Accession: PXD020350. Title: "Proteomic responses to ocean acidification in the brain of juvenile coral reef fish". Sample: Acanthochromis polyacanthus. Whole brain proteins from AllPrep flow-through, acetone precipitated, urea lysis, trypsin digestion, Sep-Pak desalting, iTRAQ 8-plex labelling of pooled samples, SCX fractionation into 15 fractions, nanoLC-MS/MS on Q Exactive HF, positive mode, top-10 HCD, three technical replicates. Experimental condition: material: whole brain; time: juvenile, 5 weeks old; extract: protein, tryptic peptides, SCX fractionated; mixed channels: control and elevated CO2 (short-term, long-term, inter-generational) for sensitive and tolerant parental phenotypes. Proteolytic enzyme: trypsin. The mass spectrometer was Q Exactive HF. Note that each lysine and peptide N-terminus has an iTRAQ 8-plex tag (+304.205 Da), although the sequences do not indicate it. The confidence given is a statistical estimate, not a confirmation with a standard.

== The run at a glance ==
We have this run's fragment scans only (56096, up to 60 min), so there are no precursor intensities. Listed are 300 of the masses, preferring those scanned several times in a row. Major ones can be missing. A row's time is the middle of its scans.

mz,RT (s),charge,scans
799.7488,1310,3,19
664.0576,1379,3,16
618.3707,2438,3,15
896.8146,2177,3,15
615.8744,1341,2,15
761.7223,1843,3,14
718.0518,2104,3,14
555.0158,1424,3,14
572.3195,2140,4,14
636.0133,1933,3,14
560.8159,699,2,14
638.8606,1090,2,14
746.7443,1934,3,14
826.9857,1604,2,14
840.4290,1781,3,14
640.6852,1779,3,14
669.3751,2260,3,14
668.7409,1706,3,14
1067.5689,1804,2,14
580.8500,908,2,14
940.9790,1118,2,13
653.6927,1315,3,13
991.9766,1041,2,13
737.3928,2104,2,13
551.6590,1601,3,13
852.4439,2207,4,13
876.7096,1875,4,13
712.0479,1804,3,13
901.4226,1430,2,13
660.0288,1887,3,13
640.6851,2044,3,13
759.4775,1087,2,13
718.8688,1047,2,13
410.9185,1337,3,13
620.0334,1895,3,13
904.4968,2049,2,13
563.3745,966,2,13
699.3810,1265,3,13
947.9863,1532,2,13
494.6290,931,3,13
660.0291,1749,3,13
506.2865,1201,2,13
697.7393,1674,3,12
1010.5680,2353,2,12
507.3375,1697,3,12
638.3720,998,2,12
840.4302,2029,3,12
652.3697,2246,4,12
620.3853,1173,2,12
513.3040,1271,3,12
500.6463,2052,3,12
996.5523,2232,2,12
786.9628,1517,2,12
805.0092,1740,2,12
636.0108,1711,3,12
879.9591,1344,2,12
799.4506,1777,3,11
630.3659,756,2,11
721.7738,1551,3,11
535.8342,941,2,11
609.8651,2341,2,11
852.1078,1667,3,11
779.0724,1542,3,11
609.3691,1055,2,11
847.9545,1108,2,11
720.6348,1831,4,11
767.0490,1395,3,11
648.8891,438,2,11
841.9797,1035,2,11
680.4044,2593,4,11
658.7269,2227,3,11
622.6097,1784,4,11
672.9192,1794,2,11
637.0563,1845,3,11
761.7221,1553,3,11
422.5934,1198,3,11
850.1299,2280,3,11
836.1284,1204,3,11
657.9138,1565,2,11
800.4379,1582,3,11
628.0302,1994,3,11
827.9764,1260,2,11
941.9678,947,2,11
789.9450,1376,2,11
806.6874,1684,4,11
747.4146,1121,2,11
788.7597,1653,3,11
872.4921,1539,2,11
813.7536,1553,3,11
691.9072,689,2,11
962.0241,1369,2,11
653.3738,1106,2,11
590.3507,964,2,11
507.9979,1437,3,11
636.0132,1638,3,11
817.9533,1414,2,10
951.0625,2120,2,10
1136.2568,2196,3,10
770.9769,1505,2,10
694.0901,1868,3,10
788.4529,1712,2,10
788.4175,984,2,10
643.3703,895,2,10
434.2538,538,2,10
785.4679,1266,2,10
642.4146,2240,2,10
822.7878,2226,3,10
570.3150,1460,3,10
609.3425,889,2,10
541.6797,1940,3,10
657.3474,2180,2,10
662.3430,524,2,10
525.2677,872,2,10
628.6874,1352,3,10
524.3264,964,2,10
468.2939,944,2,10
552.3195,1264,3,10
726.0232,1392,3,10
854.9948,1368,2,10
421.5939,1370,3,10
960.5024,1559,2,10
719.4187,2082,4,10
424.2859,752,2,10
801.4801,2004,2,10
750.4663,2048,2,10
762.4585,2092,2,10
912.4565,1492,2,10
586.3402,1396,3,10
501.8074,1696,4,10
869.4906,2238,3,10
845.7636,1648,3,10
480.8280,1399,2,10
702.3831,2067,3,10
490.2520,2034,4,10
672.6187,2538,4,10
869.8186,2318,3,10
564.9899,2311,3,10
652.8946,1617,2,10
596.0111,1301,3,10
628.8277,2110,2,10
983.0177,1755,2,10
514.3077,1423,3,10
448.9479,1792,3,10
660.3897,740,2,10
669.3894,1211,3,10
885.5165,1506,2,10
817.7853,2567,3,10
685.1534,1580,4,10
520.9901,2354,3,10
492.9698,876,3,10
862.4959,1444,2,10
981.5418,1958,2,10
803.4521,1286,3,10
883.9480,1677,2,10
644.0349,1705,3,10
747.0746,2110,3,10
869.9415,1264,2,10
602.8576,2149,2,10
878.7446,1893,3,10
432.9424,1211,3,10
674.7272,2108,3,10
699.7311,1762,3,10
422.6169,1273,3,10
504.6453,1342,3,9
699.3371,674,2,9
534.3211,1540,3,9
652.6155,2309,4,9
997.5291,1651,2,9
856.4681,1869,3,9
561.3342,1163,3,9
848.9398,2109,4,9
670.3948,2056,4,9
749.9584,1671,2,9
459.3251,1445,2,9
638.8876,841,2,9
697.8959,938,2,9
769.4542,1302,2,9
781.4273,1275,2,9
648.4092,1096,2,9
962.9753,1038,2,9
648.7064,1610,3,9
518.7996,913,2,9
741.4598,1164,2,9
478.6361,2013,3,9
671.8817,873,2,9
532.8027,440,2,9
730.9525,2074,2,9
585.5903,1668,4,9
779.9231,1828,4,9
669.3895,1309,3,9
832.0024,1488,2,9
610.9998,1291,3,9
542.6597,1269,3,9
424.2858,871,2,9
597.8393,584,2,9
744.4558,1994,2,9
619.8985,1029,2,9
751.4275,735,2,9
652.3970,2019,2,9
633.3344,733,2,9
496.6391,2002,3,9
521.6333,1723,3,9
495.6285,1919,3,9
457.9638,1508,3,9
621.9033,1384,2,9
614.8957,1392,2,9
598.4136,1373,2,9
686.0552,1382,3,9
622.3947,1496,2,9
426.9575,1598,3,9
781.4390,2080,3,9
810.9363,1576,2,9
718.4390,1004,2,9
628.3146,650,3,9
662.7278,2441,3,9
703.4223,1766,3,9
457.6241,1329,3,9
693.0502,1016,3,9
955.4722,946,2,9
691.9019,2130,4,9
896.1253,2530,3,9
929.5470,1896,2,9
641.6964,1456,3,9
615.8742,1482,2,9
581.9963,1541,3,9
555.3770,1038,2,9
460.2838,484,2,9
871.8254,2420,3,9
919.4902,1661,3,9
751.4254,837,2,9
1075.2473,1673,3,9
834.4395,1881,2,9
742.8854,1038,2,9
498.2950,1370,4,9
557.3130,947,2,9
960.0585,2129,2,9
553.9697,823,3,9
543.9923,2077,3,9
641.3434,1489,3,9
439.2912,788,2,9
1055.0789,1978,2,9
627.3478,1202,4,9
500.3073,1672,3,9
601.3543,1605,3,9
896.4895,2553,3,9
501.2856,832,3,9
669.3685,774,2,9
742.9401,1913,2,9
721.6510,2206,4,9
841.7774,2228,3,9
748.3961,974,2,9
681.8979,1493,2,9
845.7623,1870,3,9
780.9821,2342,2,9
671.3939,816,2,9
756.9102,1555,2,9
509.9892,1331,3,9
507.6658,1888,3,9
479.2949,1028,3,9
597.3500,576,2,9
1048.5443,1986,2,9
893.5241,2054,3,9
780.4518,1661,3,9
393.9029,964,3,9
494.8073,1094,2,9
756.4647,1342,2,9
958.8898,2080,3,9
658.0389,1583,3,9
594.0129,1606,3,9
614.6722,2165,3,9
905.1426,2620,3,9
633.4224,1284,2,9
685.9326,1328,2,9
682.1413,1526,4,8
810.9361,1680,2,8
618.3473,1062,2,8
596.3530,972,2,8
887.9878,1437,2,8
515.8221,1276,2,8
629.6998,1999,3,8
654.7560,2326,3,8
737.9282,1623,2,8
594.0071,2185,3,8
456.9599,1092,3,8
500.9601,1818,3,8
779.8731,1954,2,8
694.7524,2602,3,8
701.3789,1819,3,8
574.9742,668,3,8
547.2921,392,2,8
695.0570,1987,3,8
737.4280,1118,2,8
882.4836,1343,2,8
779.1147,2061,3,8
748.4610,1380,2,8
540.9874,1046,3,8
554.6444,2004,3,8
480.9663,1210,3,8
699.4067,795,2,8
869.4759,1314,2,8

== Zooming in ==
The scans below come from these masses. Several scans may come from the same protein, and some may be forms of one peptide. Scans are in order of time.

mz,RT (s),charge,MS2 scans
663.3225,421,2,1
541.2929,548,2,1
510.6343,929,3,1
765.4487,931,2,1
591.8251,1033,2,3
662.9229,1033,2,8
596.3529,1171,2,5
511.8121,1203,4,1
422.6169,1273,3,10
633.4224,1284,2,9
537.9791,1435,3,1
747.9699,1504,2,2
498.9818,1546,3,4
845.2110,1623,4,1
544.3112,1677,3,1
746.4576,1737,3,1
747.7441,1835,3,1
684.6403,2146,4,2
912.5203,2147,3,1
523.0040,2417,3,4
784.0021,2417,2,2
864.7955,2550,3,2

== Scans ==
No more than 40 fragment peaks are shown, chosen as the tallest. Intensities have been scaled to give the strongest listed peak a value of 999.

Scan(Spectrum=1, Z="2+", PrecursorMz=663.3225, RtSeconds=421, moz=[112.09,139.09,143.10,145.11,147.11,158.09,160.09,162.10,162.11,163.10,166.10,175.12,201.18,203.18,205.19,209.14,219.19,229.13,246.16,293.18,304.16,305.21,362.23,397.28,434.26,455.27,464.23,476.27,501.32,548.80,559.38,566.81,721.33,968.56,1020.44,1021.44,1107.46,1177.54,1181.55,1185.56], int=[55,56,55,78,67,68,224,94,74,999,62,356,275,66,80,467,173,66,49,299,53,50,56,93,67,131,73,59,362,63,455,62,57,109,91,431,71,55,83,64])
Interpretation: GNEQESMAR
ID confidence: 90%
Annotation:
  112.09 R-NH3 immonium
  158.09 y1-NH3
  175.12 y1
  229.13 y2-NH3
  246.16 y2
  305.21 intact tag
  362.23 b1
  464.23 y4
  476.27 b2
  721.33 y6

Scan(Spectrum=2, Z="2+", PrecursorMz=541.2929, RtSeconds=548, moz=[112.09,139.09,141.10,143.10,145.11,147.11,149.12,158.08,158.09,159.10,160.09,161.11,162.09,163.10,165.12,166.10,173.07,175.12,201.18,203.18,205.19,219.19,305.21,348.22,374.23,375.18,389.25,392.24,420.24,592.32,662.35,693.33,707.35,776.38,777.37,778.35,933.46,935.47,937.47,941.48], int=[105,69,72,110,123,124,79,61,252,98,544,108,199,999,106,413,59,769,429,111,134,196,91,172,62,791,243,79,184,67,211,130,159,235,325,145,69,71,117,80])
Interpretation: DSADTLR
ID confidence: 90%
Annotation:
  112.09 R-NH3 immonium
  158.09 y1-NH3
  175.12 y1
  305.21 intact tag
  389.25 y3
  392.24 a1
  420.24 b1
  662.35 y6
  693.33 b4
  776.38 b5-H2O

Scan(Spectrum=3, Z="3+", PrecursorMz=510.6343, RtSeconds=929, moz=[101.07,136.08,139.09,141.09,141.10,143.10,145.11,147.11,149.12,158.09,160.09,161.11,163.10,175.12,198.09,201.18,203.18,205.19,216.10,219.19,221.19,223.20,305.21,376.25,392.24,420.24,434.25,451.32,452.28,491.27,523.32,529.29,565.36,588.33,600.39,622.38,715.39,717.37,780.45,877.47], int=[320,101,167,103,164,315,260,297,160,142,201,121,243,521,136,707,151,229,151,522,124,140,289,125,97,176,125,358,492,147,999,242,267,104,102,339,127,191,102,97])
Interpretation: FAVQSQNK
ID confidence: 99%
Annotation:
  101.07 Q immonium
  305.21 intact tag
  451.32 y1
  452.28 b1
  523.32 b2
  565.36 y2
  622.38 b3
  780.45 y4

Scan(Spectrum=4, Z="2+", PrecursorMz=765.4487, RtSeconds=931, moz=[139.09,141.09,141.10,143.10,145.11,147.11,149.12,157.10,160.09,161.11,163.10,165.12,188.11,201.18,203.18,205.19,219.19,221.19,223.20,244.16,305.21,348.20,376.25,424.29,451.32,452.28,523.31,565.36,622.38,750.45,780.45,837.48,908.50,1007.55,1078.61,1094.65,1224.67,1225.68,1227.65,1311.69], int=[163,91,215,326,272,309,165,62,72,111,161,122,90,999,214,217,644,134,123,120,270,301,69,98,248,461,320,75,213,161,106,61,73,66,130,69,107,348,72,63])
Same neutral mass as scan 3, at another charge and at about the same time. Shared peaks include scan 3's b1, b2, b3, y1, y2 and y4.
Interpretation: FAVQSQNK
ID confidence: 99%
Annotation:
  305.21 intact tag
  424.29 a1
  451.32 y1
  452.28 b1
  523.31 b2
  565.36 y2
  622.38 b3
  750.45 b4
  780.45 y4
  837.48 b5
  908.50 y5
  1078.61 y7

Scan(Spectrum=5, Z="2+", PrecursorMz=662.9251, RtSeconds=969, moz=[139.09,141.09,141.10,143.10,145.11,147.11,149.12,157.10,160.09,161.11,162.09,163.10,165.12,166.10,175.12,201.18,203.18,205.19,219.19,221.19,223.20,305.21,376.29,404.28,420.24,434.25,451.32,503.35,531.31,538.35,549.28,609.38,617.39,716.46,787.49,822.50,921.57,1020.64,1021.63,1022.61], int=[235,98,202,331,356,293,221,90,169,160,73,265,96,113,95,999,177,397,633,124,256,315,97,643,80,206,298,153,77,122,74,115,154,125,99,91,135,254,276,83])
Interpretation: VVNVASK
ID confidence: 99%
Annotation:
  305.21 intact tag
  404.28 b1
  451.32 y1
  503.35 b2
  538.35 y2
  609.38 y3
  617.39 b3
  716.46 b4
  787.49 b5
  822.50 y5
  921.57 y6

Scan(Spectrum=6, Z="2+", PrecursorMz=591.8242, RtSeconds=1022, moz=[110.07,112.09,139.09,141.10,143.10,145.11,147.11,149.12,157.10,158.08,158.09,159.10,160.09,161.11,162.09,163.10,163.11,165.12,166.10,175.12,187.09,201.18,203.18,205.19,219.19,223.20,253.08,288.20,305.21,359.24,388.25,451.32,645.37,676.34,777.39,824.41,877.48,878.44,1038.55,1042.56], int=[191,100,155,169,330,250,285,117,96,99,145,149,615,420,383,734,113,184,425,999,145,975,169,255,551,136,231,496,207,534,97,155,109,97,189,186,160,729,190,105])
Interpretation: TTAMDLAR
ID confidence: 99%
Annotation:
  112.09 R-NH3 immonium
  158.09 y1-NH3
  175.12 y1
  305.21 intact tag
  359.24 y3
  676.34 y6
  777.39 y7
  824.41 b5

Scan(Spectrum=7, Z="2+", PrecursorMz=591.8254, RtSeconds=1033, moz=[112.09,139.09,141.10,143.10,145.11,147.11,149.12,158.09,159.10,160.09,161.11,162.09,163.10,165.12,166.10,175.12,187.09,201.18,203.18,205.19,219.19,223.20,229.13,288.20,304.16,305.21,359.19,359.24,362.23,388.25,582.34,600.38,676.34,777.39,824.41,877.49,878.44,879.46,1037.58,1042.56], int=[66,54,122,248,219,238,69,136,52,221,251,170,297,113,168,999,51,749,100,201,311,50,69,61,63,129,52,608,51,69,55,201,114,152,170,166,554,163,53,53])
Same precursor as scan 6 and at about the same time. Recurring here: scan 6's b5, y1, y3, y6 and y7.
Interpretation: TTAMDLAR
ID confidence: 99%
Annotation:
  112.09 R-NH3 immonium
  158.09 y1-NH3
  175.12 y1
  229.13 y2-NH3
  305.21 intact tag
  359.24 y3
  676.34 y6
  777.39 y7
  824.41 b5

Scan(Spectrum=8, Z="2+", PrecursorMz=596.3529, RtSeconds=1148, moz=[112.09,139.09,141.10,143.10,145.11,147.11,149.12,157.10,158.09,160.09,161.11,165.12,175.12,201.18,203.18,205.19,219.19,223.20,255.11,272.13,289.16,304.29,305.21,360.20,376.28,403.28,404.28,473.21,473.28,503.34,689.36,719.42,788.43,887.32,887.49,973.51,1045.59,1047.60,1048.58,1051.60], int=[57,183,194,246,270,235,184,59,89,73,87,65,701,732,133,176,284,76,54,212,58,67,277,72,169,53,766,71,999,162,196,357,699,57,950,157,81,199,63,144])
Interpretation: VVTDLANR
ID confidence: 99%
Annotation:
  112.09 R-NH3 immonium
  158.09 y1-NH3
  175.12 y1
  272.13 y2-NH3
  289.16 y2
  305.21 intact tag
  360.20 y3
  376.28 a1
  404.28 b1
  473.28 y4
  503.34 b2
  689.36 y6
  719.42 b4
  788.43 y7

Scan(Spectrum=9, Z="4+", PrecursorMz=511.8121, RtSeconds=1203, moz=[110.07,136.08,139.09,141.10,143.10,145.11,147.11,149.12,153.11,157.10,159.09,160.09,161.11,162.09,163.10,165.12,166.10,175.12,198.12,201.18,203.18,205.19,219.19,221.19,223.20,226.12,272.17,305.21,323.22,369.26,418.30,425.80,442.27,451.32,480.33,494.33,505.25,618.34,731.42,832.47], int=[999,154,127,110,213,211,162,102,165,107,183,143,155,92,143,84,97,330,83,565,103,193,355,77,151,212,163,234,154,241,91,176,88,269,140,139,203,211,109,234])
Interpretation: KIHPQTIISGWR
ID confidence: 99%
Annotation:
  110.07 H immonium
  159.09 W immonium
  175.12 y1
  305.21 intact tag
  369.26 b1²⁺
  425.80 b2²⁺
  494.33 b3²⁺
  505.25 y4
  618.34 y5
  731.42 y6
  832.47 y7

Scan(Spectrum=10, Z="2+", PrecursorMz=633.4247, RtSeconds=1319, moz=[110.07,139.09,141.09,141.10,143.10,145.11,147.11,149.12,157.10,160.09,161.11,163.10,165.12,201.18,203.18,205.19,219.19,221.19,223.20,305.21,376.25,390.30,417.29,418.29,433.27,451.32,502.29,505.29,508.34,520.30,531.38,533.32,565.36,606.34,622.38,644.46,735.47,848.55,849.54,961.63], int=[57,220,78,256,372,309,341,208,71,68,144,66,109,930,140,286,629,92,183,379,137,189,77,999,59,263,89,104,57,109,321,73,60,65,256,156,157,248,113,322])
Interpretation: ILLGGGK
ID confidence: 99%
Annotation:
  305.21 intact tag
  390.30 a1
  418.29 b1
  451.32 y1
  508.34 y2
  531.38 b2
  565.36 y3
  622.38 y4
  644.46 b3
  735.47 y5
  848.55 y6

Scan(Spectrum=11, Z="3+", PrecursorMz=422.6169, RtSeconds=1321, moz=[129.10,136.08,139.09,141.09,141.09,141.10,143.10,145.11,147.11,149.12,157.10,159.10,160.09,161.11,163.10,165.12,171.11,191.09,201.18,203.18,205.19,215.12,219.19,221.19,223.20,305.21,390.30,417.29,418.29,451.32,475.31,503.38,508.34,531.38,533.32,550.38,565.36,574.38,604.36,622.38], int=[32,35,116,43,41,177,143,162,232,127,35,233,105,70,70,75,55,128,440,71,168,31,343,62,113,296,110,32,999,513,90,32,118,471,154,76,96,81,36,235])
The same neutral mass as scan 10, in a different charge state and at about the same time. The peaks in common include scan 10's b1, b2, y1, y2, y3 and y4.
Interpretation: ILLGGGK
ID confidence: 99%
Annotation:
  305.21 intact tag
  390.30 a1
  418.29 b1
  451.32 y1
  503.38 a2
  508.34 y2
  531.38 b2
  565.36 y3
  622.38 y4

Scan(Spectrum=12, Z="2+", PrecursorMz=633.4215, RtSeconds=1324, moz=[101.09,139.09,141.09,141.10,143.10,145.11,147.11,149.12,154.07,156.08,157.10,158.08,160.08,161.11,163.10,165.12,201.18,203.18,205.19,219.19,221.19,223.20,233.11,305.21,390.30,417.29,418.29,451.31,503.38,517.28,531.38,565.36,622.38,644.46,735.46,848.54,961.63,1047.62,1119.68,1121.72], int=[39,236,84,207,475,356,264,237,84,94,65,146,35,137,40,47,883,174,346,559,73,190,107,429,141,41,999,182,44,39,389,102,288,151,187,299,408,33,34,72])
The same neutral mass as scan 11, at another charge and at about the same time. Shared peaks include that scan's b1, b2, y1, y3 and y4.
Interpretation: ILLGGGK
ID confidence: 98%
Annotation:
  305.21 intact tag
  390.30 a1
  418.29 b1
  451.31 y1
  503.38 a2
  531.38 b2
  565.36 y3
  622.38 y4
  644.46 b3
  735.46 y5
  848.54 y6

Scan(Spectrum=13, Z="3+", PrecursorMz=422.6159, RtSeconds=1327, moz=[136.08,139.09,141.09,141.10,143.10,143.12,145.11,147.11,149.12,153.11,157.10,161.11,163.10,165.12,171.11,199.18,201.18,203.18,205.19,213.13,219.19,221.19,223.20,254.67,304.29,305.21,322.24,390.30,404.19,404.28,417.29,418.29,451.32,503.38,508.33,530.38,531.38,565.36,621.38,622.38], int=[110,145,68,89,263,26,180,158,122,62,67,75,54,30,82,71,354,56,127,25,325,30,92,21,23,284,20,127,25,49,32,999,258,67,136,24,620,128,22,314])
Same neutral mass as scan 12, at another charge and at about the same time. The peaks in common include scan 12's b1, b2, y1, y3 and y4.
Interpretation: ILLGGGK
ID confidence: 99%
Annotation:
  143.12 int. LG-CO
  171.11 int. LG
  254.67 y2²⁺
  305.21 intact tag
  390.30 a1
  418.29 b1
  451.32 y1
  503.38 a2
  508.33 y2
  531.38 b2
  565.36 y3
  622.38 y4

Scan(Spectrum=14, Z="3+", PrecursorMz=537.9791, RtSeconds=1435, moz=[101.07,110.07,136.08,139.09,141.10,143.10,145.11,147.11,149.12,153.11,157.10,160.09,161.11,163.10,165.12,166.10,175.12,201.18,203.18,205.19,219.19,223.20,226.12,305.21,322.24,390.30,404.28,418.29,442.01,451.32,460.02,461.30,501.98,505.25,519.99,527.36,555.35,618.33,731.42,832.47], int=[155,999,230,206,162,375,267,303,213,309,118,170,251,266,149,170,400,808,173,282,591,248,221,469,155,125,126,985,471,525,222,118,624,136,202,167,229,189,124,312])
Relative to scan 9, the neutral mass is about 432.30 Da lighter. The peaks in common include scan 9's y1, y4, y5, y6 and y7.
Interpretation: IHPQTIISGWR
ID confidence: 99%
Annotation:
  101.07 Q immonium
  110.07 H immonium
  175.12 y1
  305.21 intact tag
  390.30 a1
  418.29 b1
  505.25 y4
  527.36 a2
  555.35 b2
  618.33 y5
  731.42 y6
  832.47 y7

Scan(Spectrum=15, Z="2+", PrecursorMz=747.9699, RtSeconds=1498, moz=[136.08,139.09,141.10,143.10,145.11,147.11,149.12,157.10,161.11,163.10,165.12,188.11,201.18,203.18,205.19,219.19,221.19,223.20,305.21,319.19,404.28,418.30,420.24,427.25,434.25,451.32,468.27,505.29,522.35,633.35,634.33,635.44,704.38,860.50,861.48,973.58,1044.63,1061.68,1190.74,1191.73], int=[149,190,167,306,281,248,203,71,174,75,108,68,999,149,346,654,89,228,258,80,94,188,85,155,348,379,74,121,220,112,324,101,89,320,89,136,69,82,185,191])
Interpretation: EAELLIAK
ID confidence: 99%
Annotation:
  305.21 intact tag
  427.25 int. AELL
  434.25 b1
  451.32 y1
  505.29 b2
  522.35 y2
  634.33 b3
  635.44 y3
  860.50 b5
  973.58 b6
  1061.68 y7

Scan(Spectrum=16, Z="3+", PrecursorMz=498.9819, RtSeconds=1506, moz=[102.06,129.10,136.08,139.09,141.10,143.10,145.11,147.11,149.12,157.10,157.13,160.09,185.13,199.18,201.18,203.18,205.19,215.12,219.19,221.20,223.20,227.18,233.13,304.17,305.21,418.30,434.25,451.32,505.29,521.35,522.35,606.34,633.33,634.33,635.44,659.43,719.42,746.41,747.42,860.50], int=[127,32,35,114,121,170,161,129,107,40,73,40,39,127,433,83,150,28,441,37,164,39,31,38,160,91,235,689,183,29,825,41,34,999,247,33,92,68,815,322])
The same neutral mass as scan 15, in a different charge state and at about the same time. Shared peaks include that scan's b1, b2, b3, b5, y1, y2 and y3.
Interpretation: EAELLIAK
ID confidence: 99%
Annotation:
  102.06 E immonium
  157.13 int. IA-CO
  185.13 int. IA
  199.18 int. LL-CO
  227.18 int. LL
  305.21 intact tag
  434.25 b1
  451.32 y1
  505.29 b2
  522.35 y2
  606.34 a3
  634.33 b3
  635.44 y3
  719.42 a4
  747.42 b4
  860.50 b5

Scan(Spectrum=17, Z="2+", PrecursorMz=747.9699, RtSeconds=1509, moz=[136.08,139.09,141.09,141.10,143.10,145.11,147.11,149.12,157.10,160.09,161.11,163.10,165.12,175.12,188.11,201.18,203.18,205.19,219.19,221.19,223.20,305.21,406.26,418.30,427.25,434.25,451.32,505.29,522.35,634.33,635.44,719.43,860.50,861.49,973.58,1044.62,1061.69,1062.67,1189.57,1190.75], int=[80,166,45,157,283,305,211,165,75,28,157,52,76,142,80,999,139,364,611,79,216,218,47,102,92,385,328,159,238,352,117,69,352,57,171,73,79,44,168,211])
The same precursor as scan 15 and at about the same time. Shared peaks include that scan's b2, b3, b5, b6, y1, y2, y3 and y7.
Interpretation: EAELLIAK
ID confidence: 99%
Annotation:
  305.21 intact tag
  406.26 a1
  427.25 int. AELL
  434.25 b1
  451.32 y1
  505.29 b2
  522.35 y2
  634.33 b3
  635.44 y3
  860.50 b5
  973.58 b6
  1044.62 b7
  1061.69 y7

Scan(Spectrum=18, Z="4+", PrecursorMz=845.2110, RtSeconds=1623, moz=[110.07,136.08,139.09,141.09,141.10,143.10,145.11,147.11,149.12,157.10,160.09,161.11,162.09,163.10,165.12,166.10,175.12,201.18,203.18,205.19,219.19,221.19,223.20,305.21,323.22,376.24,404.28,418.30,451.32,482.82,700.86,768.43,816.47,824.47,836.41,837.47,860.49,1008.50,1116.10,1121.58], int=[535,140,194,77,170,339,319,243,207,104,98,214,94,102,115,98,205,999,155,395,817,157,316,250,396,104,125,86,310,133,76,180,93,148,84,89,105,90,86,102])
Interpretation: AGVKPEDVSEVIMGHVLTAGHGQNPAR
ID confidence: 90%
Annotation:
  110.07 H immonium
  175.12 y1
  305.21 intact tag
  376.24 b1
  482.82 b4²⁺
  824.47 b18³⁺
  836.41 y8
  860.49 b11²⁺
  1008.50 y10
  1121.58 y11

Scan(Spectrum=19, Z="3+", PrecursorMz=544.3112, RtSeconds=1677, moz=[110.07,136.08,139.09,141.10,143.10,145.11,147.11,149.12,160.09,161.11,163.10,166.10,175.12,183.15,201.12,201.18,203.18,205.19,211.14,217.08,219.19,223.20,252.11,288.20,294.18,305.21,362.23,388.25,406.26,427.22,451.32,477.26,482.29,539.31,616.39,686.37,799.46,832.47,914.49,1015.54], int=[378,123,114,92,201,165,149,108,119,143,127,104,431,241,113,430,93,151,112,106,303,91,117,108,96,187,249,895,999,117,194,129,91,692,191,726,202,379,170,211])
Interpretation: TPITDIFGGHIR
ID confidence: 99%
Annotation:
  110.07 H immonium
  175.12 y1
  183.15 int. PI-CO
  211.14 int. PI
  217.08 int. TD
  252.11 int. GGH
  288.20 y2
  406.26 b1
  427.22 int. PITD
  482.29 y4
  539.31 y5
  616.39 b3
  686.37 y6
  799.46 y7
  832.47 b5
  914.49 y8
  1015.54 y9

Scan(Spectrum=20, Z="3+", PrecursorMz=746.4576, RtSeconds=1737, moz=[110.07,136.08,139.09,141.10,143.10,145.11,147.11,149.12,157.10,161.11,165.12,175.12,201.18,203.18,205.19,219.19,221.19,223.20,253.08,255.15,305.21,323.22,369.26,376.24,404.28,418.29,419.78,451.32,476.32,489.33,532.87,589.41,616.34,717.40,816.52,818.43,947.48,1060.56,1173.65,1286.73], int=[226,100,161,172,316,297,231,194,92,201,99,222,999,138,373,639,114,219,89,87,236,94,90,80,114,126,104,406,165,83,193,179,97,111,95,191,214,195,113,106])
Interpretation: KTILLLETTSAVSPR
ID confidence: 99%
Annotation:
  175.12 y1
  255.15 y2-NH3
  305.21 intact tag
  369.26 b1²⁺
  419.78 b2²⁺
  476.32 b3²⁺
  532.87 b4²⁺
  589.41 b5²⁺
  616.34 y6
  717.40 y7
  818.43 y8
  947.48 y9
  1060.56 y10
  1173.65 y11
  1286.73 y12

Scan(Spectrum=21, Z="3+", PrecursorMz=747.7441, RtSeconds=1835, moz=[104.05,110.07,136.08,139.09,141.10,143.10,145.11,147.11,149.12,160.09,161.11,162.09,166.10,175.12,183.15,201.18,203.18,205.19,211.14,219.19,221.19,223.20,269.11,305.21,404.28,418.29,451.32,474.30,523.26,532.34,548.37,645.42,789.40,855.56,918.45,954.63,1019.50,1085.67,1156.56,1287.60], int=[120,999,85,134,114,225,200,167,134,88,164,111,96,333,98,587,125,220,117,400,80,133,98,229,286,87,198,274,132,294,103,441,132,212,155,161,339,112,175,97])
Interpretation: VQLPLVMHTEAEDVSLR
ID confidence: 99%
Annotation:
  104.05 M immonium
  110.07 H immonium
  175.12 y1
  183.15 int. LP-CO
  211.14 int. LP
  269.11 int. MH
  305.21 intact tag
  404.28 b1
  474.30 y4
  532.34 b2
  645.42 b3
  789.40 y7
  855.56 b5
  918.45 y8
  954.63 b6
  1019.50 y9
  1085.67 b7
  1156.56 y10
  1287.60 y11

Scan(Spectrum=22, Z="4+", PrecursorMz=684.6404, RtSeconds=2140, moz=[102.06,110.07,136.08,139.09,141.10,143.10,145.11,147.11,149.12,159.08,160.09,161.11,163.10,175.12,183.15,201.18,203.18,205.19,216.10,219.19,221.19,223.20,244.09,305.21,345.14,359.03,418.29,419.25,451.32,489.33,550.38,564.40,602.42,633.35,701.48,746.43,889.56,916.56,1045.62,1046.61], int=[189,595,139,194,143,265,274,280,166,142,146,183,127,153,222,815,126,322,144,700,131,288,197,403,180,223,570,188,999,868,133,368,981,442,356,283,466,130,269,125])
Interpretation: LALVTGGEITSTFDHPELVK
ID confidence: 90%
Annotation:
  102.06 E immonium
  110.07 H immonium
  159.08 int. TG
  216.10 int. TGG
  244.09 int. GGE
  305.21 intact tag
  345.14 int. TGGE
  418.29 b1
  451.32 y1
  489.33 b2
  550.38 y2
  602.42 b3
  701.48 b4
  889.56 y5
  916.56 b7
  1045.62 b8

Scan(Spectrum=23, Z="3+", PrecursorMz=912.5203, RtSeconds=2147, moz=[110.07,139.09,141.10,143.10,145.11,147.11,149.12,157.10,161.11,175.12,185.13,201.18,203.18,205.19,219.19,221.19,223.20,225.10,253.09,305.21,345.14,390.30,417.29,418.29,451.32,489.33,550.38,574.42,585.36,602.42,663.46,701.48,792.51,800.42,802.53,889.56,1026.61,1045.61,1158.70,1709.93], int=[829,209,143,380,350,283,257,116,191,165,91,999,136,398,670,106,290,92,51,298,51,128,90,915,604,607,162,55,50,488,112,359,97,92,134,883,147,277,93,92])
Same neutral mass as scan 22, at another charge and at about the same time. Shared peaks include scan 22's b1, b2, b3, b4, b8, y1, y2 and y5.
Interpretation: LALVTGGEITSTFDHPELVK
ID confidence: 99%
Annotation:
  110.07 H immonium
  185.13 int. AL
  225.10 int. DH-CO
  253.09 int. DH
  305.21 intact tag
  345.14 int. TGGE
  390.30 a1
  418.29 b1
  451.32 y1
  489.33 b2
  550.38 y2
  574.42 a3
  602.42 b3
  663.46 y3
  701.48 b4
  792.51 y4
  802.53 b5
  889.56 y5
  1026.61 y6
  1045.61 b8
  1158.70 b9
  1709.93 b14

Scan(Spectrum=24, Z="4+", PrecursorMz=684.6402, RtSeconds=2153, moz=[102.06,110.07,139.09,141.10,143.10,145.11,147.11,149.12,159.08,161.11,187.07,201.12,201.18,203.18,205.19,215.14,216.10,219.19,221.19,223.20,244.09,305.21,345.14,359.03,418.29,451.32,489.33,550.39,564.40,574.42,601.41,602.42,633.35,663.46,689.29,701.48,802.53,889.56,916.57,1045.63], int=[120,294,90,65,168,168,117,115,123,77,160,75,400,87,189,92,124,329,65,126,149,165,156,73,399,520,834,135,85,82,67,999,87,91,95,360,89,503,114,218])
The same precursor as scan 22 and at about the same time. Shared peaks include that scan's b1, b2, b3, b4, b7, y1, y2 and y5.
Interpretation: LALVTGGEITSTFDHPELVK
ID confidence: 99%
Annotation:
  102.06 E immonium
  110.07 H immonium
  159.08 int. TG
  187.07 int. GE
  201.12 int. VT
  215.14 int. IT
  216.10 int. TGG
  244.09 int. GGE
  305.21 intact tag
  345.14 int. TGGE
  418.29 b1
  451.32 y1
  489.33 b2
  550.39 y2
  574.42 a3
  602.42 b3
  663.46 y3
  701.48 b4
  802.53 b5
  889.56 y5
  916.57 b7

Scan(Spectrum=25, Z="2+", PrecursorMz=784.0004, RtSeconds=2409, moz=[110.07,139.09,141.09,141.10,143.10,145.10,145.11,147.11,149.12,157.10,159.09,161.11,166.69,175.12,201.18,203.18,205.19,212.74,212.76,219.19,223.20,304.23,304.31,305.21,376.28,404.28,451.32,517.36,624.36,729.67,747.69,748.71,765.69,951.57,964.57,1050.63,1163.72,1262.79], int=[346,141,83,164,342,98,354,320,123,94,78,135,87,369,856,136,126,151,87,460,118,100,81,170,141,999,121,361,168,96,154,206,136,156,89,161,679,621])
Interpretation: VLVTLLHALQR
ID confidence: 98%
Annotation:
  110.07 H immonium
  175.12 y1
  376.28 a1
  404.28 b1
  517.36 b2
  624.36 y5
  951.57 y8
  1050.63 y9
  1163.72 y10

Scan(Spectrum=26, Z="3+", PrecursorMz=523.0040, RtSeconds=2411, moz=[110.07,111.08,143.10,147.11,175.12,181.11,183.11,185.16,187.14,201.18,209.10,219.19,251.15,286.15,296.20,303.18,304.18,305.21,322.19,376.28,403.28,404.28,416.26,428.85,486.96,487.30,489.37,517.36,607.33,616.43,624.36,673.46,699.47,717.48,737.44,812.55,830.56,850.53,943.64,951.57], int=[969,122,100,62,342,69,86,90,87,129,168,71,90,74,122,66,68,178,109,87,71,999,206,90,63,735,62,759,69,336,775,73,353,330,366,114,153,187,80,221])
The same neutral mass as scan 25, at another charge and at about the same time. The peaks in common include that scan's b1, b2, y1, y5 and y8.
Interpretation: VLVTLLHALQR
ID confidence: 99%
Annotation:
  110.07 H immonium
  175.12 y1
  181.11 int. HA-CO
  209.10 int. HA
  251.15 int. LH
  286.15 y2-NH3
  303.18 y2
  305.21 intact tag
  322.19 int. LHA
  376.28 a1
  404.28 b1
  416.26 y3
  487.30 y4
  489.37 a2
  517.36 b2
  607.33 y5-NH3
  616.43 b3
  624.36 y5
  699.47 b4-H2O
  717.48 b4
  737.44 y6
  812.55 b5-H2O
  830.56 b5
  850.53 y7
  943.64 b6
  951.57 y8

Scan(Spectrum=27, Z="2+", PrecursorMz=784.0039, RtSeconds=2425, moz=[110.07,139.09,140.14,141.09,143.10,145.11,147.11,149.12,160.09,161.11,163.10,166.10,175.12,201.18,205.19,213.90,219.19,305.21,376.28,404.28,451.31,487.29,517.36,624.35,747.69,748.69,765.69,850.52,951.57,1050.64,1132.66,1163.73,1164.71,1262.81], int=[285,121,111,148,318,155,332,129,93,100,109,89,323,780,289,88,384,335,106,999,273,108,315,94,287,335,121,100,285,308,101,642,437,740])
Same neutral mass as scan 26, in a different charge state and at about the same time. Recurring here: scan 26's b1, b2, y1, y4, y5, y7 and y8.
Interpretation: VLVTLLHALQR
ID confidence: 99%
Annotation:
  110.07 H immonium
  175.12 y1
  305.21 intact tag
  376.28 a1
  404.28 b1
  487.29 y4
  517.36 b2
  624.35 y5
  850.52 y7
  951.57 y8
  1050.64 y9
  1163.73 y10

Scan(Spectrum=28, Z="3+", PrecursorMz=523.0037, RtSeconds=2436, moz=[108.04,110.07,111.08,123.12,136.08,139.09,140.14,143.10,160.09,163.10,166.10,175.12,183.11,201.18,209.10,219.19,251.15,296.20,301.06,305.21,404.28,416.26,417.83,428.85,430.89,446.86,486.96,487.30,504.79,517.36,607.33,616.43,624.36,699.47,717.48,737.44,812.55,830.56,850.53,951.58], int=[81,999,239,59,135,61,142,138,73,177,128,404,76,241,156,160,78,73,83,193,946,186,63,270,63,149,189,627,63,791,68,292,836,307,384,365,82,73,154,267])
The same precursor as scan 26 and at about the same time. Shared peaks include that scan's b5, y1, y3, y4, y5, y6, y7 and y8.
Interpretation: VLVTLLHALQR
ID confidence: 99%
Annotation:
  110.07 H immonium
  175.12 y1
  209.10 int. HA
  251.15 int. LH
  305.21 intact tag
  404.28 b1
  416.26 y3
  487.30 y4
  517.36 b2
  607.33 y5-NH3
  616.43 b3
  624.36 y5
  699.47 b4-H2O
  717.48 b4
  737.44 y6
  812.55 b5-H2O
  830.56 b5
  850.53 y7
  951.58 y8

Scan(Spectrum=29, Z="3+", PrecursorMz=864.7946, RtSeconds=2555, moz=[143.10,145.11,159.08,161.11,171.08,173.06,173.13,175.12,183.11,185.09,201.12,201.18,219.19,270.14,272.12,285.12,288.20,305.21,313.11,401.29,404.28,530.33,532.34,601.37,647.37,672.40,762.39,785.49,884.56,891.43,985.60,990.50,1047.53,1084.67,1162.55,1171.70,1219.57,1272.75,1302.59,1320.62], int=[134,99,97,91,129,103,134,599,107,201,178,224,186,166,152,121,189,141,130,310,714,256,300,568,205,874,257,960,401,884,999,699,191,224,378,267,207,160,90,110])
Interpretation: VQDDEVGDGTTSVTVLAAELLR
ID confidence: 99%
Annotation:
  159.08 int. GT
  173.06 int. GD
  173.13 int. VT-CO
  175.12 y1
  183.11 int. VT-H2O
  201.12 int. VT
  272.12 int. VGD
  288.20 y2
  305.21 intact tag
  401.29 y3
  404.28 b1
  530.33 y4
  532.34 b2
  601.37 y5
  647.37 b3
  672.40 y6
  762.39 b4
  785.49 y7
  884.56 y8
  891.43 b5
  985.60 y9
  990.50 b6
  1047.53 b7
  1084.67 y10
  1162.55 b8
  1171.70 y11
  1219.57 b9
  1272.75 y12
  1320.62 b10

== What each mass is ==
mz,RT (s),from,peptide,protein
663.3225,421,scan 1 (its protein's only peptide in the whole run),GNEQESMAR,Signal recognition particle 54 kDa protein (A0A3Q1EXW6) (rests on one peptide)
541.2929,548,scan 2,DSADTLR,Neurexin 1b (A0A3Q1GWZ5)
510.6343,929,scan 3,FAVQSQNK,Acetyl-CoA acetyltransferase 2 (A0A3Q1FZF1)
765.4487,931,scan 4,FAVQSQNK,Acetyl-CoA acetyltransferase 2 (A0A3Q1FZF1)
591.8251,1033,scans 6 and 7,TTAMDLAR,"Dehydrogenase/reductase (SDR family) member 13a, duplicate 3 (A0A3Q1HU31)"
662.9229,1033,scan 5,VVNVASK,"Dehydrogenase/reductase (SDR family) member 13a, duplicate 3 (A0A3Q1HU31)"
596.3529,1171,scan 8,VVTDLANR,T-complex protein 1 subunit beta (A0A3Q1GBR4)
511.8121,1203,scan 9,KIHPQTIISGWR,T-complex protein 1 subunit beta (A0A3Q1GBR4)
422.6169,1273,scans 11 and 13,ILLGGGK,T-complex protein 1 subunit beta (A0A3Q1GBR4)
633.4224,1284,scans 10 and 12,ILLGGGK,T-complex protein 1 subunit beta (A0A3Q1GBR4)
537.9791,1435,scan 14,IHPQTIISGWR,T-complex protein 1 subunit beta (A0A3Q1GBR4)
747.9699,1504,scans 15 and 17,EAELLIAK,T-complex protein 1 subunit beta (A0A3Q1GBR4)
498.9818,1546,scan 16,EAELLIAK,T-complex protein 1 subunit beta (A0A3Q1GBR4)
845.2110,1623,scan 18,AGVKPEDVSEVIMGHVLTAGHGQNPAR,Acetyl-CoA acetyltransferase 2 (A0A3Q1FZF1)
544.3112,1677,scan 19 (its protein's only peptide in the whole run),TPITDIFGGHIR,Ubiquitin carboxyl-terminal hydrolase (A0A3Q1GSC8) (rests on one peptide)
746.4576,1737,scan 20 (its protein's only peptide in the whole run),KTILLLETTSAVSPR,XK-related protein (A0A3Q1EA21) (rests on one peptide)
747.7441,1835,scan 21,VQLPLVMHTEAEDVSLR,Neurexin 1b (A0A3Q1GWZ5)
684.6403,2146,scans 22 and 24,LALVTGGEITSTFDHPELVK,T-complex protein 1 subunit beta (A0A3Q1GBR4)
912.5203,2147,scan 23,LALVTGGEITSTFDHPELVK,T-complex protein 1 subunit beta (A0A3Q1GBR4)
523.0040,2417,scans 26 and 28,VLVTLLHALQR,Acetyl-CoA acetyltransferase 2 (A0A3Q1FZF1)
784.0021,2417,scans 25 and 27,VLVTLLHALQR,Acetyl-CoA acetyltransferase 2 (A0A3Q1FZF1)
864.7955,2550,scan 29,VQDDEVGDGTTSVTVLAAELLR,T-complex protein 1 subunit beta (A0A3Q1GBR4)

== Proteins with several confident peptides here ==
- Scans 2 and 21: 2 peptides of Neurexin 1b (A0A3Q1GWZ5). These scans cover residues 471-487 and 504-510 of its 901 residues.
- Scans 3, 4, 18, 25, 26, 27 and 28: 3 peptides of Acetyl-CoA acetyltransferase 2 (A0A3Q1FZF1). These scans cover residues 43-69, 179-186 and 360-370 of its 395 residues.
- Scans 5, 6 and 7: 2 peptides of Dehydrogenase/reductase (SDR family) member 13a, duplicate 3 (A0A3Q1HU31). These scans cover residues 29-36 and 139-145 of its 272 residues.
- Scans 8, 9, 10, 11, 12, 13, 14, 15, 16, 17, 22, 23, 24 and 29: 7 peptides of T-complex protein 1 subunit beta (A0A3Q1GBR4). These scans cover residues 46-52, 85-126, 301-320 and 398-405 of its 513 residues.